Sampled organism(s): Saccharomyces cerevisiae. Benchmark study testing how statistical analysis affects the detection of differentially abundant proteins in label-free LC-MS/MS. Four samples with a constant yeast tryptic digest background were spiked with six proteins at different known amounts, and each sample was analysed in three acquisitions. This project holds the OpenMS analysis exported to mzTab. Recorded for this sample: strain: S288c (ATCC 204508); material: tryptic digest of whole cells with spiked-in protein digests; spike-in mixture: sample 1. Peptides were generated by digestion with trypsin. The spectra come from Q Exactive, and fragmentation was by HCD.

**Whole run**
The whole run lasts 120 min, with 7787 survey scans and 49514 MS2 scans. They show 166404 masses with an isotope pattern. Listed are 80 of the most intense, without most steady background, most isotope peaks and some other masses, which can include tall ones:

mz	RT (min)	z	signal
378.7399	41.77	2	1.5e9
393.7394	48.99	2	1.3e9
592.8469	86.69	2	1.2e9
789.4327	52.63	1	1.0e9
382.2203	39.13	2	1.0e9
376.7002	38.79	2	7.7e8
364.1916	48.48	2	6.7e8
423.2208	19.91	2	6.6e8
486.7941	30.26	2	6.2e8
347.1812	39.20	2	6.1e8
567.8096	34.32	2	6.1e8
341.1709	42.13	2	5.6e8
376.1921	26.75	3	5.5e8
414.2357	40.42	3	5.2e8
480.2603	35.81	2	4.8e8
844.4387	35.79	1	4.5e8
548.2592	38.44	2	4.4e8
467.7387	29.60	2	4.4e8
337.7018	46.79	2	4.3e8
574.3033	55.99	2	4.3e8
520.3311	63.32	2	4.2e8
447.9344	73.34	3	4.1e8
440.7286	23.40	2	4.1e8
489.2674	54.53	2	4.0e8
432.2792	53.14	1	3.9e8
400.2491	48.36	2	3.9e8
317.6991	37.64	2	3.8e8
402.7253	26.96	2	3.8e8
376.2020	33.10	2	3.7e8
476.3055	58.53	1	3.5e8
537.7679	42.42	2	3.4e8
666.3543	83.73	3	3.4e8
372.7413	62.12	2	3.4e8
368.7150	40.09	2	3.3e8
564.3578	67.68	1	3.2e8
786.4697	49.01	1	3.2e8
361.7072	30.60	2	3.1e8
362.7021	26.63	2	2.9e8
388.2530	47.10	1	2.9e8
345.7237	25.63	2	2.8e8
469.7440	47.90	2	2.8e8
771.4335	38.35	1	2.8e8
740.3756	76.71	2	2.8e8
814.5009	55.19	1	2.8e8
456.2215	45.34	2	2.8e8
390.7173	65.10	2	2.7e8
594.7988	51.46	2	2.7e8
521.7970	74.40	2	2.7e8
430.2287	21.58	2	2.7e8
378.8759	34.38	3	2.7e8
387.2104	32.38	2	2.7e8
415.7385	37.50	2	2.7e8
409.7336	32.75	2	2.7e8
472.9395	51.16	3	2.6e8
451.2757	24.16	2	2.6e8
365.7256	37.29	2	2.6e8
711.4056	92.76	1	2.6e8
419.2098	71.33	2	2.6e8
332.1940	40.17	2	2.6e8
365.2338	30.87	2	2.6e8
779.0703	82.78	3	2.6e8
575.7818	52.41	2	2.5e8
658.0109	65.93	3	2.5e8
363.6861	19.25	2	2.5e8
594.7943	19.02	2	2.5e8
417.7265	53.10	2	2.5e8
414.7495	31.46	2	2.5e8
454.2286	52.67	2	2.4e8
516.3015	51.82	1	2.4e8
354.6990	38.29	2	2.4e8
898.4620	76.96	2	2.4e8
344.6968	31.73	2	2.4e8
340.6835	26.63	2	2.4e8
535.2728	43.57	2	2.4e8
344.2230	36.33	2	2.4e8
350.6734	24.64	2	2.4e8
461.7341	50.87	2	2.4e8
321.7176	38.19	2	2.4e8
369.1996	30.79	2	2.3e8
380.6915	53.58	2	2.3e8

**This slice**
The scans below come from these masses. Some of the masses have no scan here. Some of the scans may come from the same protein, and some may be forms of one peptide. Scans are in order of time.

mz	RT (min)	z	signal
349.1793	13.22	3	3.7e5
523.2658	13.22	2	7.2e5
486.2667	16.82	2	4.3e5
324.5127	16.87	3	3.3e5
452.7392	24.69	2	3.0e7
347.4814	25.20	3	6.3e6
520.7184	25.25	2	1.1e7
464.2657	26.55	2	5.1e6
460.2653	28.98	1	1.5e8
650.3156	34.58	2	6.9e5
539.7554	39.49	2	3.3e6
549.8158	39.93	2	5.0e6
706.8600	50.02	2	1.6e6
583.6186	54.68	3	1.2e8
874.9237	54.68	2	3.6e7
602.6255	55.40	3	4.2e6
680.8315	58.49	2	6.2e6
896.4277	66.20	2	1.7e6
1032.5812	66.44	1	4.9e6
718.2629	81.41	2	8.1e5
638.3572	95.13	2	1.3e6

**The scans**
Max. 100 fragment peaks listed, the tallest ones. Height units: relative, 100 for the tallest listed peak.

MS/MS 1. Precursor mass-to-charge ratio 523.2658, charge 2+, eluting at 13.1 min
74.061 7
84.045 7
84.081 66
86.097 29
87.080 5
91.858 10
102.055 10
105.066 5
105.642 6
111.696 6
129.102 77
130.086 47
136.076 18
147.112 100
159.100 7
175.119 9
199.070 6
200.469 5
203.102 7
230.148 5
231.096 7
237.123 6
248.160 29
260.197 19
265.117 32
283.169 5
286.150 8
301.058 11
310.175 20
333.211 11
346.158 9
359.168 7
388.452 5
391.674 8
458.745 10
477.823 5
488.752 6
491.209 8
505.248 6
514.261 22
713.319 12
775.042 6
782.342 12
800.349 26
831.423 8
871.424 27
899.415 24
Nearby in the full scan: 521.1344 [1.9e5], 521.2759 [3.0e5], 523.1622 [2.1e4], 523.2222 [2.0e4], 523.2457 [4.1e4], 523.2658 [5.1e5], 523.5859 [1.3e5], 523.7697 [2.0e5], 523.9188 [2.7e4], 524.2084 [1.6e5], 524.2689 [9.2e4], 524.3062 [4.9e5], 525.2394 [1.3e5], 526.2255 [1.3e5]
Possible sequences:
  ERNPSESVK (95%)
Ion assignments:
| m/z | ion |
|---|---|
| 147.112 | y1 |
| 333.211 | y3 |
| 458.745 | y8^2 |
| 286.150 | b2 |
| 713.319 | b6 |
| 800.349 | b7 |
| 899.415 | b8 |
| 129.102 | y1-18 |
| 130.086 | y1-17 |
| 782.342 | b7-18 |
| 391.674 | b7-18^2 |
| 102.055 | a1 |
| 871.424 | a8 |
| 514.261 | p-18^2 |
| 84.045 | imm E-18 |
| 84.081 | imm K-17 |

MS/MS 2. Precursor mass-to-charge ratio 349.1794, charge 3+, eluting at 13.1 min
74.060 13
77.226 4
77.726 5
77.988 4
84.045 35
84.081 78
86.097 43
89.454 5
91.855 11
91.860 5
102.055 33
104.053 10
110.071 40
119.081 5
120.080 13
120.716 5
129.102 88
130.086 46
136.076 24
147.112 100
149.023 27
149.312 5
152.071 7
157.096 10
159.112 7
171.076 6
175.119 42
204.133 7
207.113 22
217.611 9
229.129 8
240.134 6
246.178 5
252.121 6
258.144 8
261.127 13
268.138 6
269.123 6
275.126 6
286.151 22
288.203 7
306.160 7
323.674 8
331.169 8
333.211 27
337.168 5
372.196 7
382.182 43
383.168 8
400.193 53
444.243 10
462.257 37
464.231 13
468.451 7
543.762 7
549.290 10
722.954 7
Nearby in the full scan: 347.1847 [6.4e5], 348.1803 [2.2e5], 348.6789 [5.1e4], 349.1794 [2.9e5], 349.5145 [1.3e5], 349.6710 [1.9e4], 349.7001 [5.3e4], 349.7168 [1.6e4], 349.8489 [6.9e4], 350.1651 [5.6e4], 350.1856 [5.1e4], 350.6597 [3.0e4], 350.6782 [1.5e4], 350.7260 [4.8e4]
The same neutral mass as scan 1, in a different charge state and at about the same time. Recurring here: scan 1's b2, y1 and y3.
Possible sequences:
  ERNPSESVK (99%)
Ion assignments:
| m/z | ion |
|---|---|
| 147.112 | y1 |
| 74.060 | y1^2 |
| 246.178 | y2 |
| 333.211 | y3 |
| 462.257 | y4 |
| 549.290 | y5 |
| 323.674 | y6^2 |
| 286.151 | b2 |
| 400.193 | b3 |
| 129.102 | y1-18 |
| 130.086 | y1-17 |
| 444.243 | y4-18 |
| 268.138 | b2-18 |
| 269.123 | b2-17 |
| 382.182 | b3-18 |
| 383.168 | b3-17 |
| 102.055 | a1 |
| 372.196 | a3 |
| 84.045 | imm E-18 |
| 84.081 | imm K-17 |

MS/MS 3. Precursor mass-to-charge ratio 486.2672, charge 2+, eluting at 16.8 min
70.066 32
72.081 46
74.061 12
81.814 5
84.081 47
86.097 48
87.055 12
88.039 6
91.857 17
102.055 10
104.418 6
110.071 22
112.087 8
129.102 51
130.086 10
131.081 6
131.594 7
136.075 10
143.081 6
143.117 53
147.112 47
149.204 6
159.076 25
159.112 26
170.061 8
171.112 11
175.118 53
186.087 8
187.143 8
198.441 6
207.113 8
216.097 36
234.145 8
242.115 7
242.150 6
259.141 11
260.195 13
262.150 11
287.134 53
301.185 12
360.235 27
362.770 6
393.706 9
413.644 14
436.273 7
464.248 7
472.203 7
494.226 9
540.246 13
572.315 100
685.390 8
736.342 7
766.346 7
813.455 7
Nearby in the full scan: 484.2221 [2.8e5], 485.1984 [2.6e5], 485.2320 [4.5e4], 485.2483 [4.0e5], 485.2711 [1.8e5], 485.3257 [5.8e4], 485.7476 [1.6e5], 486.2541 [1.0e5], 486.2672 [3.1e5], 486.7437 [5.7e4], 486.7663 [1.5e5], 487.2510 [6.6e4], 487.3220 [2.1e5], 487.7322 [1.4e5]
Possible sequences:
  TGGAIPDKGR (99%)
Ion assignments:
| m/z | ion |
|---|---|
| 175.118 | y1 |
| 360.235 | y3 |
| 572.315 | y5 |
| 685.390 | y6 |
| 813.455 | y8 |
| 159.076 | b2 |
| 216.097 | b3 |
| 287.134 | b4 |
| 74.061 | a1 |
| 131.081 | a2 |
| 259.141 | a4 |
| 186.087 | int(GGA) |
| 242.150 | int(GAI) |
| 70.066 | imm P |
| 84.081 | imm K-17 |
| 86.097 | imm L/I |
| 88.039 | imm D |
| 112.087 | imm R-17 |

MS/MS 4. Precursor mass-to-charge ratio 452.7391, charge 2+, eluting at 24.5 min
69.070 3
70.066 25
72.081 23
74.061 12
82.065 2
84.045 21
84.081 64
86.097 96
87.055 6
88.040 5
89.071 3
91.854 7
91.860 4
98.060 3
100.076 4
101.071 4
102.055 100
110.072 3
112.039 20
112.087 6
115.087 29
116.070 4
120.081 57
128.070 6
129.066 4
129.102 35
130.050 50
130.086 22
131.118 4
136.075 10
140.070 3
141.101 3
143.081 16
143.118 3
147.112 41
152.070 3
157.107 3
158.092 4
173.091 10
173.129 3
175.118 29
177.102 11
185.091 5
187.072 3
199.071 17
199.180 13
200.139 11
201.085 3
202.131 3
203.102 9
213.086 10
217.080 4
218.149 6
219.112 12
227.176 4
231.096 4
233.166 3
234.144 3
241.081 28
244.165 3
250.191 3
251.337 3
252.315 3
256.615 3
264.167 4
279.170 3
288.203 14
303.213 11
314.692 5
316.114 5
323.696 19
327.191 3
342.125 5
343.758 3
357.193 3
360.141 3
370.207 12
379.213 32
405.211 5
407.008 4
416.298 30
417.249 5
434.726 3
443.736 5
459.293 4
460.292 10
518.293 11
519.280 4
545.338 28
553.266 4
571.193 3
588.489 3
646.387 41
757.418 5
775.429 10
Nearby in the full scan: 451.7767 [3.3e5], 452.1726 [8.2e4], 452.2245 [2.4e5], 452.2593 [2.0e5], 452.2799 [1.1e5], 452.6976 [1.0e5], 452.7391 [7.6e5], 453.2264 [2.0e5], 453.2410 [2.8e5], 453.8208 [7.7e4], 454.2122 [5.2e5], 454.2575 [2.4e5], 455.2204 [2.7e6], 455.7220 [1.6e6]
Possible sequences:
  [+42.0106]-SETELRK (90%)
  EETERLK (10%)
Ion assignments for the leading candidate:
| m/z | ion |
|---|---|
| 147.112 | y1 |
| 303.213 | y2 |
| 416.298 | y3 |
| 545.338 | y4 |
| 646.387 | y5 |
| 323.696 | y5^2 |
| 775.429 | y6 |
| 130.050 | b1 |
| 360.141 | b3 |
| 129.102 | y1-18 |
| 130.086 | y1-17 |
| 264.167 | y4-18^2 |
| 314.692 | y5-18^2 |
| 757.418 | y6-18 |
| 379.213 | y6-18^2 |
| 241.081 | b2-18 |
| 342.125 | b3-18 |
| 102.055 | a1 |
| 231.096 | a2 |
| 443.736 | p-18^2 |
| 74.061 | imm T |
| 84.045 | imm E-18 |
| 84.081 | imm K-17 |
| 86.097 | imm L/I |
| 112.087 | imm R-17 |

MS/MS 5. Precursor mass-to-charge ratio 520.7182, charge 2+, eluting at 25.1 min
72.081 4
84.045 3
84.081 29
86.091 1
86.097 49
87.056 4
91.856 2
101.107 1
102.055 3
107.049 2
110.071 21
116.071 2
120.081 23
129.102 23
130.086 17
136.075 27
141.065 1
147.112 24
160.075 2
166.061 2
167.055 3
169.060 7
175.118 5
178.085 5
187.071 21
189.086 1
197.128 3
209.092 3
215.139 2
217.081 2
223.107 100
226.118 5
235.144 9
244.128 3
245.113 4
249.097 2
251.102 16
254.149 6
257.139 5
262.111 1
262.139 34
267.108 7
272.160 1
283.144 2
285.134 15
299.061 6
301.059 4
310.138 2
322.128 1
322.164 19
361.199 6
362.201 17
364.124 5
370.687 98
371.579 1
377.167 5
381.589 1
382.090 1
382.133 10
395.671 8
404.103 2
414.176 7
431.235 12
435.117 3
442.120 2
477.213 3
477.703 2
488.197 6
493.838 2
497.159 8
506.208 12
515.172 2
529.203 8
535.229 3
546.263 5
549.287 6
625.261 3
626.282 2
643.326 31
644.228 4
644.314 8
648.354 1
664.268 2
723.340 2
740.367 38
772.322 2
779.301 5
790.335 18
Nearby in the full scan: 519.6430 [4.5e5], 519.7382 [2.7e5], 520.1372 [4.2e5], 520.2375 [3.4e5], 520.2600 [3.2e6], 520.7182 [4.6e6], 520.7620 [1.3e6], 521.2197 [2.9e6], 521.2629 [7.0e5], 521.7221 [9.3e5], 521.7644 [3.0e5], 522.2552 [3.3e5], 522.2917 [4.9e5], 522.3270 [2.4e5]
Possible sequences:
  SYFHEDDK (99%)
Ion assignments:
| m/z | ion |
|---|---|
| 147.112 | y1 |
| 262.139 | y2 |
| 377.167 | y3 |
| 506.208 | y4 |
| 790.335 | y6 |
| 395.671 | y6^2 |
| 251.102 | b2 |
| 535.229 | b4 |
| 664.268 | b5 |
| 779.301 | b6 |
| 129.102 | y1-18 |
| 130.086 | y1-17 |
| 244.128 | y2-18 |
| 245.113 | y2-17 |
| 488.197 | y4-18 |
| 625.261 | y5-18 |
| 772.322 | y6-18 |
| 223.107 | a2 |
| 364.124 | int(HED-18) |
| 382.133 | int(HED) |
| 414.176 | int(FHE) |
| 497.159 | int(HEDD) |
| 529.203 | int(FHED) |
| 84.045 | imm E-18 |
| 84.081 | imm K-17 |
| 101.107 | imm K |
| 102.055 | imm E |
| 110.071 | imm H |
| 120.081 | imm F |
| 136.075 | imm Y |

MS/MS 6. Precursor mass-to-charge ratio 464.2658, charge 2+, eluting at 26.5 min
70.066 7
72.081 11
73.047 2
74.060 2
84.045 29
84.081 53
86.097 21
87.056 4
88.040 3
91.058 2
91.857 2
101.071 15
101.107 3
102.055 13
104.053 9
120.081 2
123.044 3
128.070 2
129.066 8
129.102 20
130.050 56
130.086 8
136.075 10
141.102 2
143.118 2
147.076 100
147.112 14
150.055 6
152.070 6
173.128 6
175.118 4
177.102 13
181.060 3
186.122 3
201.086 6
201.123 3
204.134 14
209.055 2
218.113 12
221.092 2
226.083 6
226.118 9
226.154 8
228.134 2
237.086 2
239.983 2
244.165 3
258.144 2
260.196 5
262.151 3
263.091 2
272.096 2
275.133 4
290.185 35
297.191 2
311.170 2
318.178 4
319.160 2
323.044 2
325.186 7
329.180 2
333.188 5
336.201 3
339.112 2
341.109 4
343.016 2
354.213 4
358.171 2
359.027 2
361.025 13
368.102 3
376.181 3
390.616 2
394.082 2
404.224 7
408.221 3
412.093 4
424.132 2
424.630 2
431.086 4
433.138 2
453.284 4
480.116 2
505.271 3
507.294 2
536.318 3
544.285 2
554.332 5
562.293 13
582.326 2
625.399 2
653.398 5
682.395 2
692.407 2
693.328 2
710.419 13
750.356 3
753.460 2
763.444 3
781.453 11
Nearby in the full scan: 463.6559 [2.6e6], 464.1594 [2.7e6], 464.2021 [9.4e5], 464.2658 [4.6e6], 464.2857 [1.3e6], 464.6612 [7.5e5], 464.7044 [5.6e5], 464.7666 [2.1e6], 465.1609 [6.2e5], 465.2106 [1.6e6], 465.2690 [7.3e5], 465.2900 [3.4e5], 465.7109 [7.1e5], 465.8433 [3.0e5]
Possible sequences:
  KPQVTVGAQ (99%)
Ion assignments:
| m/z | ion |
|---|---|
| 147.076 | y1 |
| 218.113 | y2 |
| 275.133 | y3 |
| 226.154 | b2 |
| 354.213 | b3 |
| 453.284 | b4 |
| 554.332 | b5 |
| 653.398 | b6 |
| 710.419 | b7 |
| 781.453 | b8 |
| 129.066 | y1-18 |
| 130.050 | y1-17 |
| 201.086 | y2-17 |
| 336.201 | b3-18 |
| 536.318 | b5-18 |
| 692.407 | b7-18 |
| 763.444 | b8-18 |
| 101.107 | a1 |
| 625.399 | a6 |
| 753.460 | a8 |
| 228.134 | int(VGA) |
| 258.144 | int(TVG) |
| 311.170 | int(QVT-18) |
| 325.186 | int(PQV) |
| 329.180 | int(QVT) |
| 582.326 | int(PQVTVG) |
| 70.066 | imm P |
| 72.081 | imm V |
| 74.060 | imm T |
| 84.045 | imm Q-17 |
| 84.081 | imm K-17 |
| 101.071 | imm Q |

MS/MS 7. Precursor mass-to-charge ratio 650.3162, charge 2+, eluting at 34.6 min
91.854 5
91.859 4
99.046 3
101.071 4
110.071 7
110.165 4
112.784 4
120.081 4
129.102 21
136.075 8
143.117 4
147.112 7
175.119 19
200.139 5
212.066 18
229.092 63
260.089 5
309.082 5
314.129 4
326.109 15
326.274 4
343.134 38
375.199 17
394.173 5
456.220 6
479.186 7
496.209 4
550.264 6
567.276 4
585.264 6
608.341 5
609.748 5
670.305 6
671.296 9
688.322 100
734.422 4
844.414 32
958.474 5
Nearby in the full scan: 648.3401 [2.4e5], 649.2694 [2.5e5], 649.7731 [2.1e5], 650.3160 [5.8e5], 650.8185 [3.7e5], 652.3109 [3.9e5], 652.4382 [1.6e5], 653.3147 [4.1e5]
Possible sequences:
  NNNIGVPTDNNK (99%)
Ion assignments:
| m/z | ion |
|---|---|
| 147.112 | y1 |
| 375.199 | y3 |
| 688.322 | y6 |
| 844.414 | y8 |
| 229.092 | b2 |
| 343.134 | b3 |
| 456.220 | b4 |
| 129.102 | y1-18 |
| 670.305 | y6-18 |
| 671.296 | y6-17 |
| 212.066 | b2-17 |
| 326.109 | b3-17 |
| 496.209 | b5-17 |

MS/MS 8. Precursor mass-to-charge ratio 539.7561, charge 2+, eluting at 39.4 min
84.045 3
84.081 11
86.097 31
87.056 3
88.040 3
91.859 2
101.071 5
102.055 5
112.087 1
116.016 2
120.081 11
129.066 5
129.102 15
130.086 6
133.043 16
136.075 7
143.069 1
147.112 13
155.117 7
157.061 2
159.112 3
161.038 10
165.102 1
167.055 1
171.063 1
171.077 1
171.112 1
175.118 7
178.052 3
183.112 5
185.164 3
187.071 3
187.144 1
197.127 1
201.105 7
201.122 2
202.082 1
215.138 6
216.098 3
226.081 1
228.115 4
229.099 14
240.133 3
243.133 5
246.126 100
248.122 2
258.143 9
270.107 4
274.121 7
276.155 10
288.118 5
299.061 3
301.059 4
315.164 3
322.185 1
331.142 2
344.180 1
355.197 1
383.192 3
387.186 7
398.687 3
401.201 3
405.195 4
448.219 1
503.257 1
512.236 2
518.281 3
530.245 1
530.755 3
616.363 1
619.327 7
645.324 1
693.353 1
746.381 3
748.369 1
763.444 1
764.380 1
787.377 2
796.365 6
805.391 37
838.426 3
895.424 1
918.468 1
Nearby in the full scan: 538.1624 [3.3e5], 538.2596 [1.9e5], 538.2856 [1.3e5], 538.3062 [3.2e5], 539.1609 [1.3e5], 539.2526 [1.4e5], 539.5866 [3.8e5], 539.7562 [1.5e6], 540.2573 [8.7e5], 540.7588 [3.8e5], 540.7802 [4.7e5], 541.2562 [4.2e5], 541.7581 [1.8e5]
Possible sequences:
  C[+57.0215]IGETLEEK (99%)
Ion assignments:
| m/z | ion |
|---|---|
| 147.112 | y1 |
| 276.155 | y2 |
| 405.195 | y3 |
| 518.281 | y4 |
| 619.327 | y5 |
| 748.369 | y6 |
| 805.391 | y7 |
| 918.468 | y8 |
| 274.121 | b2 |
| 331.142 | b3 |
| 129.102 | y1-18 |
| 130.086 | y1-17 |
| 258.143 | y2-18 |
| 387.186 | y3-18 |
| 787.377 | y7-18 |
| 133.043 | a1 |
| 246.126 | a2 |
| 530.755 | p-18^2 |
| 171.112 | int(IG) |
| 187.071 | int(GE) |
| 187.144 | int(TL-28) |
| 197.127 | int(TL-18) |
| 215.138 | int(TL) |
| 243.133 | int(LE) |
| 270.107 | int(GET-18) |
| 288.118 | int(GET) |
| 344.180 | int(ETL) |
| 401.201 | int(IGET) |
| 84.045 | imm E-18 |
| 84.081 | imm K-17 |
| 86.097 | imm L/I |
| 102.055 | imm E |

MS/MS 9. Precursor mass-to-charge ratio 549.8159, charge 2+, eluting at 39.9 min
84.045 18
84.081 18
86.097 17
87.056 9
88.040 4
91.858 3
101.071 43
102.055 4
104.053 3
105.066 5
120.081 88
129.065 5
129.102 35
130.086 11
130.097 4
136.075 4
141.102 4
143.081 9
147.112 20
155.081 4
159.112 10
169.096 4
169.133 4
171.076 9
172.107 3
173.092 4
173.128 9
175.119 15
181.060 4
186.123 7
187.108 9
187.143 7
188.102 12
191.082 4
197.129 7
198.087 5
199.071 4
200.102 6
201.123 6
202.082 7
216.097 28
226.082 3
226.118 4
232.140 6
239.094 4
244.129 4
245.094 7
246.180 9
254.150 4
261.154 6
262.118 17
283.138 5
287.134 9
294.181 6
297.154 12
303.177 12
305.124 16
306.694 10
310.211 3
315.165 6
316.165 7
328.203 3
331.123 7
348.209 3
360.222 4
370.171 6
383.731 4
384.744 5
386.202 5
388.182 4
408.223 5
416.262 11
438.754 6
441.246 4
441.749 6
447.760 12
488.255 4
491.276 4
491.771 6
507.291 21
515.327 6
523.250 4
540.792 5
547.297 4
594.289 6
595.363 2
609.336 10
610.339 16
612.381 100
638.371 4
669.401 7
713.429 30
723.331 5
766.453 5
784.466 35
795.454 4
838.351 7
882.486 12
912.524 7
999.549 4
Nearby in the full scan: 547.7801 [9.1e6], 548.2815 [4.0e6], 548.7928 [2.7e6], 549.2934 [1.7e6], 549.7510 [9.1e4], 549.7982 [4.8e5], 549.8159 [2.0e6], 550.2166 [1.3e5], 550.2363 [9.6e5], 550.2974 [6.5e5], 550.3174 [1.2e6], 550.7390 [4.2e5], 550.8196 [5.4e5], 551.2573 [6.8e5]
Possible sequences:
  VSQATPVIAGR (99%)
Ion assignments:
| m/z | ion |
|---|---|
| 175.119 | y1 |
| 232.140 | y2 |
| 303.177 | y3 |
| 416.262 | y4 |
| 515.327 | y5 |
| 612.381 | y6 |
| 306.694 | y6^2 |
| 713.429 | y7 |
| 784.466 | y8 |
| 912.524 | y9 |
| 999.549 | y10 |
| 187.108 | b2 |
| 315.165 | b3 |
| 386.202 | b4 |
| 348.209 | y7-18^2 |
| 766.453 | y8-18 |
| 383.731 | y8-18^2 |
| 447.760 | y9-18^2 |
| 491.276 | y10-18^2 |
| 491.771 | y10-17^2 |
| 169.096 | b2-18 |
| 297.154 | b3-18 |
| 159.112 | a2 |
| 287.134 | int(SQA) |
| 310.211 | int(PVI) |
| 388.182 | int(SQAT) |
| 84.045 | imm Q-17 |
| 86.097 | imm L/I |
| 101.071 | imm Q |

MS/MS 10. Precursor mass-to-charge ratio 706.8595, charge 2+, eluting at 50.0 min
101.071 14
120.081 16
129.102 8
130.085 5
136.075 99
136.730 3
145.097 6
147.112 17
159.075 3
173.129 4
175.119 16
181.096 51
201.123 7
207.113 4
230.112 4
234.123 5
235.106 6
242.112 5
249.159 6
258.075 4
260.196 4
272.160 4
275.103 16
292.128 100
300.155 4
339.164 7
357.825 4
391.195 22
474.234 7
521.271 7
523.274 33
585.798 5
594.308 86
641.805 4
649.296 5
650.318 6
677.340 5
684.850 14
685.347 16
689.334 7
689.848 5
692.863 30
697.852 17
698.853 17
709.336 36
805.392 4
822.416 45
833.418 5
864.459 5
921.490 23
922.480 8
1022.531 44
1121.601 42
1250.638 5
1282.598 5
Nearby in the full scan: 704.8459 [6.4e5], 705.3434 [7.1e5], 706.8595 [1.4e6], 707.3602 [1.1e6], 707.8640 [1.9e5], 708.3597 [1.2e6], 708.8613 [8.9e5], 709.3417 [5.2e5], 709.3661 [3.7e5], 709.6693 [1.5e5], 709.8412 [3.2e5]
Possible sequences:
  NYISLIDWFNK (95%)
Ion assignments:
| m/z | ion |
|---|---|
| 147.112 | y1 |
| 594.308 | y4 |
| 709.336 | y5 |
| 822.416 | y6 |
| 1022.531 | y8 |
| 391.195 | b3 |
| 129.102 | y1-18 |
| 130.085 | y1-17 |
| 805.392 | y6-17 |
| 697.852 | p-18^2 |
| 173.129 | int(IS-28) |
| 201.123 | int(IS) |
| 120.081 | imm F |
| 136.075 | imm Y |

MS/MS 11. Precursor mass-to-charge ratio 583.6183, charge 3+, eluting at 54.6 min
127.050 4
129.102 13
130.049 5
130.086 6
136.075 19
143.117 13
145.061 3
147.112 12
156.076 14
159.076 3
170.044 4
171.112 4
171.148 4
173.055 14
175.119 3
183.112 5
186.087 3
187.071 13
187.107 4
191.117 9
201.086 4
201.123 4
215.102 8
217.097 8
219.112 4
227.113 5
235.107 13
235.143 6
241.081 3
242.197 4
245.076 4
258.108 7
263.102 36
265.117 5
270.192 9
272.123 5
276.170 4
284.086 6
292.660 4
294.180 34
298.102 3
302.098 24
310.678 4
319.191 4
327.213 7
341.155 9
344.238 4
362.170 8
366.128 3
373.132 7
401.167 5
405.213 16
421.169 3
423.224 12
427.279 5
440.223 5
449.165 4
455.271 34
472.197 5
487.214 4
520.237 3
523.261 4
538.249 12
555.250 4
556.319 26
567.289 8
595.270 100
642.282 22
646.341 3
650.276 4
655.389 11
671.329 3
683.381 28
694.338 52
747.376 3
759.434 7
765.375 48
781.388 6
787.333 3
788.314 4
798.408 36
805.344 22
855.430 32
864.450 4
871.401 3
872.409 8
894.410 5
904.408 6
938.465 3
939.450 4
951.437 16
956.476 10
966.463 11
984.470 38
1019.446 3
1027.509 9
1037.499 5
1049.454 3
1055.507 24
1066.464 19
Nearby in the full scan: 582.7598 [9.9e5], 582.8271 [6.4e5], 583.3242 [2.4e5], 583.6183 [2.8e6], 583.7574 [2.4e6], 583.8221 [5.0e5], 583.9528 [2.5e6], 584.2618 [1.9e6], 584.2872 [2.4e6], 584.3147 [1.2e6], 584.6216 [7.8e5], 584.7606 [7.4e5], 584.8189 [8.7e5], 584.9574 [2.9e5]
Possible sequences:
  RIGQEVDGEAVGDEFK (99%)
Ion assignments:
| m/z | ion |
|---|---|
| 147.112 | y1 |
| 294.180 | y2 |
| 423.224 | y3 |
| 538.249 | y4 |
| 595.270 | y5 |
| 694.338 | y6 |
| 765.375 | y7 |
| 894.410 | y8 |
| 951.437 | y9 |
| 1066.464 | y10 |
| 270.192 | b2 |
| 327.213 | b3 |
| 455.271 | b4 |
| 292.660 | b5^2 |
| 683.381 | b6 |
| 798.408 | b7 |
| 855.430 | b8 |
| 984.470 | b9 |
| 1055.507 | b10 |
| 129.102 | y1-18 |
| 130.086 | y1-17 |
| 276.170 | y2-18 |
| 405.213 | y3-18 |
| 520.237 | y4-18 |
| 567.289 | b5-17 |
| 781.388 | b7-17 |
| 966.463 | b9-18 |
| 1037.499 | b10-18 |
| 242.197 | a2 |
| 427.279 | a4 |
| 655.389 | a6 |
| 956.476 | a9 |
| 1027.509 | a10 |
| 143.117 | int(IG-28) |
| 145.061 | int(DG-28) |
| 159.076 | int(GE-28) |
| 171.112 | int(IG) |
| 173.055 | int(DG) |
| 186.087 | int(GQ) |
| 187.071 | int(GE) |
| 187.107 | int(VD-28) |
| 201.086 | int(EA) |
| 215.102 | int(VD) |
| 245.076 | int(DE) |
| 258.108 | int(QE) |
| 272.123 | int(VDG) |
| 284.086 | int(DGE-18) |
| 302.098 | int(DGE) |
| 373.132 | int(DGEA) |
| 401.167 | int(EVDG) |
| 449.165 | int(GDEF) |

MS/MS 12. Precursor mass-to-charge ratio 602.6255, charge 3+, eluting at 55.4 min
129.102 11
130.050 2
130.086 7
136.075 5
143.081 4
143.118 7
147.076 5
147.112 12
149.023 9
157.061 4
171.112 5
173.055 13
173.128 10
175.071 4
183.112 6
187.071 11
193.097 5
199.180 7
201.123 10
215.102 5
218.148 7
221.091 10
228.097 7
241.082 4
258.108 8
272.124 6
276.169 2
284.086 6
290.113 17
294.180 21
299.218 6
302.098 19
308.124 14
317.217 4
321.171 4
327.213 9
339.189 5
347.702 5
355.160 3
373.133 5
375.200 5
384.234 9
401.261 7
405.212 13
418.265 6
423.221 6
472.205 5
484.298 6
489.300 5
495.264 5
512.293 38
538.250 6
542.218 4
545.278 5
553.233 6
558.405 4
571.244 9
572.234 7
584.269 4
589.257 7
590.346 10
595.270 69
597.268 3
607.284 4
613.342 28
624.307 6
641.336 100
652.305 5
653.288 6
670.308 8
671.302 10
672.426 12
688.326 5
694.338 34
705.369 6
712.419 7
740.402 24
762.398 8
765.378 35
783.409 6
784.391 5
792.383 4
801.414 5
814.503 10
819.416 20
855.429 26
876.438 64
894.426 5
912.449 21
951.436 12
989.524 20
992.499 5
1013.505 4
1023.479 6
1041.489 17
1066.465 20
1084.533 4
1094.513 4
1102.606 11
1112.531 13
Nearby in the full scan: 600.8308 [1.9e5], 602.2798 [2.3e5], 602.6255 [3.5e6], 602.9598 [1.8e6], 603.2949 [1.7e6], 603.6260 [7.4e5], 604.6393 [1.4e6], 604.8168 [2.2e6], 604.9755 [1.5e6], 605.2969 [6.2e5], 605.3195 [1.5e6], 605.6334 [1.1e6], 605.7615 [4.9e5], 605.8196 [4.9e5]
Against scan 11, this peptide measures about 57.02 Da heavier. Recurring here: scan 11's y3, y4, y5, y6, y7, y8, y9 and y10. Moved by the same mass, divided by the ion's charge: scan 11's b2 to 327.213, b3 to 384.234, b4 to 512.293, b5^2 to 321.171, b6 to 740.402.
Possible sequences:
  [+57.0215]-RIGQEVDGEAVGDEFK (75%)
Ion assignments:
| m/z | ion |
|---|---|
| 147.112 | y1 |
| 294.180 | y2 |
| 423.221 | y3 |
| 538.250 | y4 |
| 595.270 | y5 |
| 694.338 | y6 |
| 765.378 | y7 |
| 894.426 | y8 |
| 951.436 | y9 |
| 1066.465 | y10 |
| 327.213 | b2 |
| 384.234 | b3 |
| 512.293 | b4 |
| 641.336 | b5 |
| 321.171 | b5^2 |
| 740.402 | b6 |
| 855.429 | b7 |
| 912.449 | b8 |
| 1041.489 | b9 |
| 1112.531 | b10 |
| 129.102 | y1-18 |
| 130.086 | y1-17 |
| 276.169 | y2-18 |
| 405.212 | y3-18 |
| 495.264 | b4-17 |
| 624.307 | b5-17 |
| 1023.479 | b9-18 |
| 1094.513 | b10-18 |
| 299.218 | a2 |
| 484.298 | a4 |
| 613.342 | a5 |
| 1084.533 | a10 |
| 143.118 | int(IG-28) |
| 171.112 | int(IG) |
| 173.055 | int(DG) |
| 187.071 | int(GE) |
| 215.102 | int(VD) |
| 258.108 | int(QE) |
| 272.124 | int(VDG) |
| 284.086 | int(DGE-18) |
| 302.098 | int(DGE) |
| 373.133 | int(DGEA) |
| 472.205 | int(QEVD) |

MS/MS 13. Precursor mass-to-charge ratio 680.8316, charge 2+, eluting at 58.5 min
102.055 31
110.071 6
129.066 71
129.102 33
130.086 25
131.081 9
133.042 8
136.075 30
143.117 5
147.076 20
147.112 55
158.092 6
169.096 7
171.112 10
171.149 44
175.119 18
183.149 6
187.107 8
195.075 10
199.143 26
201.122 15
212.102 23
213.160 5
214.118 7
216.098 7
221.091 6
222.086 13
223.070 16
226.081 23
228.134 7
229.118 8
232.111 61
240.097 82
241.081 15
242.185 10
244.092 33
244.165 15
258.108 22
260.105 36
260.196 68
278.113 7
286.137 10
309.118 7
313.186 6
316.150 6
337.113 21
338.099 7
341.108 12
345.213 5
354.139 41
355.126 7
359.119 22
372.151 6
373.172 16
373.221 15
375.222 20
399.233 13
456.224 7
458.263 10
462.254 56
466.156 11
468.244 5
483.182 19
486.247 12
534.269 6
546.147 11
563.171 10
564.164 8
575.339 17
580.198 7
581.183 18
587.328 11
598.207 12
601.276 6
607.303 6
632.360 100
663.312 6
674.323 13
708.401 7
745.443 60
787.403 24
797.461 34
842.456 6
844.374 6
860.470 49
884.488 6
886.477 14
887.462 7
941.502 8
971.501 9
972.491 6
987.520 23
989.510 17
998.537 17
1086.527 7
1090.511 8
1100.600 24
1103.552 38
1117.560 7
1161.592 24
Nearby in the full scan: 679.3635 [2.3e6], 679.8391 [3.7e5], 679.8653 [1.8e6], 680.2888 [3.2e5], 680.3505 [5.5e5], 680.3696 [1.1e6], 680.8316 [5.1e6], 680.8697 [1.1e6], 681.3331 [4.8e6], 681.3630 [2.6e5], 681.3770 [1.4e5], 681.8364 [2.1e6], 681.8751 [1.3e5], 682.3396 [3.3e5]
Possible sequences:
  EQNEDLGLSDIK (99%)
Ion assignments:
| m/z | ion |
|---|---|
| 147.112 | y1 |
| 260.196 | y2 |
| 375.222 | y3 |
| 462.254 | y4 |
| 575.339 | y5 |
| 632.360 | y6 |
| 745.443 | y7 |
| 373.221 | y7^2 |
| 860.470 | y8 |
| 989.510 | y9 |
| 1103.552 | y10 |
| 258.108 | b2 |
| 372.151 | b3 |
| 129.102 | y1-18 |
| 130.086 | y1-17 |
| 242.185 | y2-18 |
| 842.456 | y8-18 |
| 971.501 | y9-18 |
| 972.491 | y9-17 |
| 1086.527 | y10-17 |
| 607.303 | y11-18^2 |
| 240.097 | b2-18 |
| 241.081 | b2-17 |
| 354.139 | b3-18 |
| 355.126 | b3-17 |
| 483.182 | b4-18 |
| 598.207 | b5-18 |
| 102.055 | a1 |
| 143.117 | int(LG-28) |
| 171.112 | int(LG) |
| 201.122 | int(LS) |
| 216.098 | int(NE-28) |
| 226.081 | int(NE-18) |
| 229.118 | int(DL) |
| 244.092 | int(NE) |
| 286.137 | int(DLG) |
| 316.150 | int(LSD) |
| 341.108 | int(NED-18) |
| 359.119 | int(NED) |
| 373.172 | int(GLSD) |

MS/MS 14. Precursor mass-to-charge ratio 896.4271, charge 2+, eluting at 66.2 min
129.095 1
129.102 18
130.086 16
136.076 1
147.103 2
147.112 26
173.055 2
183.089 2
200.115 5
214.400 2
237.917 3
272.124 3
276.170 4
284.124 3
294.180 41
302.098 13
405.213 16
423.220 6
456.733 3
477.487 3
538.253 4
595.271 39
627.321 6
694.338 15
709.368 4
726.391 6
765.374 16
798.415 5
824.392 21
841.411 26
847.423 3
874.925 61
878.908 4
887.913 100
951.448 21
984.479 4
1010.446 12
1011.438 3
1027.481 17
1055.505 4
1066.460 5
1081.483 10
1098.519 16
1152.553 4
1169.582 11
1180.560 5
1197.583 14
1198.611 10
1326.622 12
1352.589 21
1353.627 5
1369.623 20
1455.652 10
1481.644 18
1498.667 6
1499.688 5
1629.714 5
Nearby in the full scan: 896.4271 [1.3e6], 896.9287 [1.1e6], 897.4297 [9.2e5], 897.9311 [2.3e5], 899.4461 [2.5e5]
Compared with scan 11, the neutral mass is about 43.01 Da heavier. The peaks in common include scan 11's y2, y3, y4, y5, y6, y7, y9 and y10. Moved by the same mass: scan 11's b6 to 726.391, b7 to 841.411, b9 to 1027.481, b10 to 1098.519.
Possible sequences:
  [+43.0058]-RIGQEVDGEAVGDEFK (85%)
Ion assignments:
| m/z | ion |
|---|---|
| 147.112 | y1 |
| 294.180 | y2 |
| 423.220 | y3 |
| 538.253 | y4 |
| 595.271 | y5 |
| 694.338 | y6 |
| 765.374 | y7 |
| 951.448 | y9 |
| 1066.460 | y10 |
| 200.115 | b1 |
| 627.321 | b5 |
| 726.391 | b6 |
| 841.411 | b7 |
| 1027.481 | b9 |
| 1098.519 | b10 |
| 1197.583 | b11 |
| 1369.623 | b13 |
| 1498.667 | b14 |
| 129.102 | y1-18 |
| 130.086 | y1-17 |
| 276.170 | y2-18 |
| 405.213 | y3-18 |
| 709.368 | b6-17 |
| 824.392 | b7-17 |
| 1010.446 | b9-17 |
| 1081.483 | b10-17 |
| 1180.560 | b11-17 |
| 1352.589 | b13-17 |
| 1481.644 | b14-17 |
| 1169.582 | a11 |
| 887.913 | p-17^2 |
| 173.055 | int(DG) |
| 272.124 | int(VDG) |
| 302.098 | int(DGE) |

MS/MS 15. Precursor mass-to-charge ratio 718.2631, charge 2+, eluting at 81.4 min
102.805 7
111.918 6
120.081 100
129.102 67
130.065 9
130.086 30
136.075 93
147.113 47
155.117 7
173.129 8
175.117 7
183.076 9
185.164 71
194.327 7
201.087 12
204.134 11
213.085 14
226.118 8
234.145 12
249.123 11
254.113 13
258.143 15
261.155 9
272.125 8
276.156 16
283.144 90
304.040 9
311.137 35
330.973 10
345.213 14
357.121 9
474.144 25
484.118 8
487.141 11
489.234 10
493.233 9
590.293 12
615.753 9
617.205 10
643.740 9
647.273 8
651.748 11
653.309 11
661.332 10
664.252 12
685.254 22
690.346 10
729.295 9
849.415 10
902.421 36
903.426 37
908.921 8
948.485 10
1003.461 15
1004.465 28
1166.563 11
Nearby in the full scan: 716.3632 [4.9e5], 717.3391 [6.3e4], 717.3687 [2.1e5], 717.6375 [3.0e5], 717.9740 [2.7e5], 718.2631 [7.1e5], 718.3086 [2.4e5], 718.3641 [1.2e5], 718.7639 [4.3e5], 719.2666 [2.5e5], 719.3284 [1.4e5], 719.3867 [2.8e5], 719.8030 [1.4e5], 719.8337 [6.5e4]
Possible sequences: no peptide assigned

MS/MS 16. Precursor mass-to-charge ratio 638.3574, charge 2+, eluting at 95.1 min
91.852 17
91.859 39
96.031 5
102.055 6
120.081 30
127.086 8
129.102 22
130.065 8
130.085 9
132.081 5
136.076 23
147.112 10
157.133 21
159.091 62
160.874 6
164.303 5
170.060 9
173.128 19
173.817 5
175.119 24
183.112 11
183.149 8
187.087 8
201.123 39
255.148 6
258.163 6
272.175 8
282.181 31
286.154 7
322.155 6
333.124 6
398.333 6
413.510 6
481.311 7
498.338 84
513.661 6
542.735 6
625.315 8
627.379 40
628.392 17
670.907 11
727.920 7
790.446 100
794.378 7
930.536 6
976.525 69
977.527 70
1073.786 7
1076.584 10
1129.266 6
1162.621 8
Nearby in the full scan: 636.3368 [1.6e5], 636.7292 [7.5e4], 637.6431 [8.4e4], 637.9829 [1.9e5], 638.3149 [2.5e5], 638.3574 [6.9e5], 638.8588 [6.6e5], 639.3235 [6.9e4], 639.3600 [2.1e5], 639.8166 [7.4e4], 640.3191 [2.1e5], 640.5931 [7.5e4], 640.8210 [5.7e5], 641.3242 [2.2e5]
Possible sequences:
  LSVWYEPLLR (99%)
Ion assignments:
| m/z | ion |
|---|---|
| 175.119 | y1 |
| 498.338 | y4 |
| 627.379 | y5 |
| 790.446 | y6 |
| 976.525 | y7 |
| 1162.621 | y9 |
| 201.123 | b2 |
| 481.311 | y4-17 |
| 183.112 | b2-18 |
| 282.181 | b3-18 |
| 173.128 | a2 |
| 286.154 | int(VW) |
| 102.055 | imm E |
| 136.076 | imm Y |
| 159.091 | imm W |
| 977.527 | y7 iso1 |

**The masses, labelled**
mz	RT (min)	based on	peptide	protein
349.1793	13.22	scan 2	ERNPSESVK	ZPR1
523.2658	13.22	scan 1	ERNPSESVK	ZPR1
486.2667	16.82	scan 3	TGGAIPDKGR	ZPR1
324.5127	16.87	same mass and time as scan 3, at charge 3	TGGAIPDKGR	ZPR1
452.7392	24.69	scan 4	[+42.0106]-SETELRK	ERG6
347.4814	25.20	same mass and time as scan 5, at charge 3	SYFHEDDK	TPI1
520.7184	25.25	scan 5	SYFHEDDK	TPI1
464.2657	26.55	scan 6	KPQVTVGAQ	TPI1
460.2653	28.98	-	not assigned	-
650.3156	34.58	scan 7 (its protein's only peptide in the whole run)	NNNIGVPTDNNK	STE11 (rests on one peptide)
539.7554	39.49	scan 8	C[+57.0215]IGETLEEK	TPI1
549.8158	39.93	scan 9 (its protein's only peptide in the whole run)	VSQATPVIAGR	BUR6 (rests on one peptide)
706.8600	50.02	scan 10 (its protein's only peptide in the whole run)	NYISLIDWFNK	DUS4 (rests on one peptide)
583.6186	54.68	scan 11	RIGQEVDGEAVGDEFK	RPS6A
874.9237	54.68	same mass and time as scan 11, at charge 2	RIGQEVDGEAVGDEFK	RPS6A
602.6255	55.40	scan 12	[+57.0215]-RIGQEVDGEAVGDEFK (uncertain)	RPS6A, if the peptide is right
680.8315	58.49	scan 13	EQNEDLGLSDIK	ZPR1
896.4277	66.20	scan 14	[+43.0058]-RIGQEVDGEAVGDEFK	RPS6A
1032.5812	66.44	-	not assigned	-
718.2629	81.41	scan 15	not assigned	-
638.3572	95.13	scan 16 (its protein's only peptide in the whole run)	LSVWYEPLLR	HSM3 (rests on one peptide)

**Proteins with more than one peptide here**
- Scans 1, 2, 3 and 13: 3 peptides of Zinc finger chaperone ZPR1 (ZPR1, P53303). These scans cover residues 258-266, 336-345 and 473-484 of its 486 residues.
- Scans 5, 6 and 8: 3 peptides of Triosephosphate isomerase (TPI1, P00942). These scans cover residues 56-64, 100-107 and 126-134 of its 248 residues.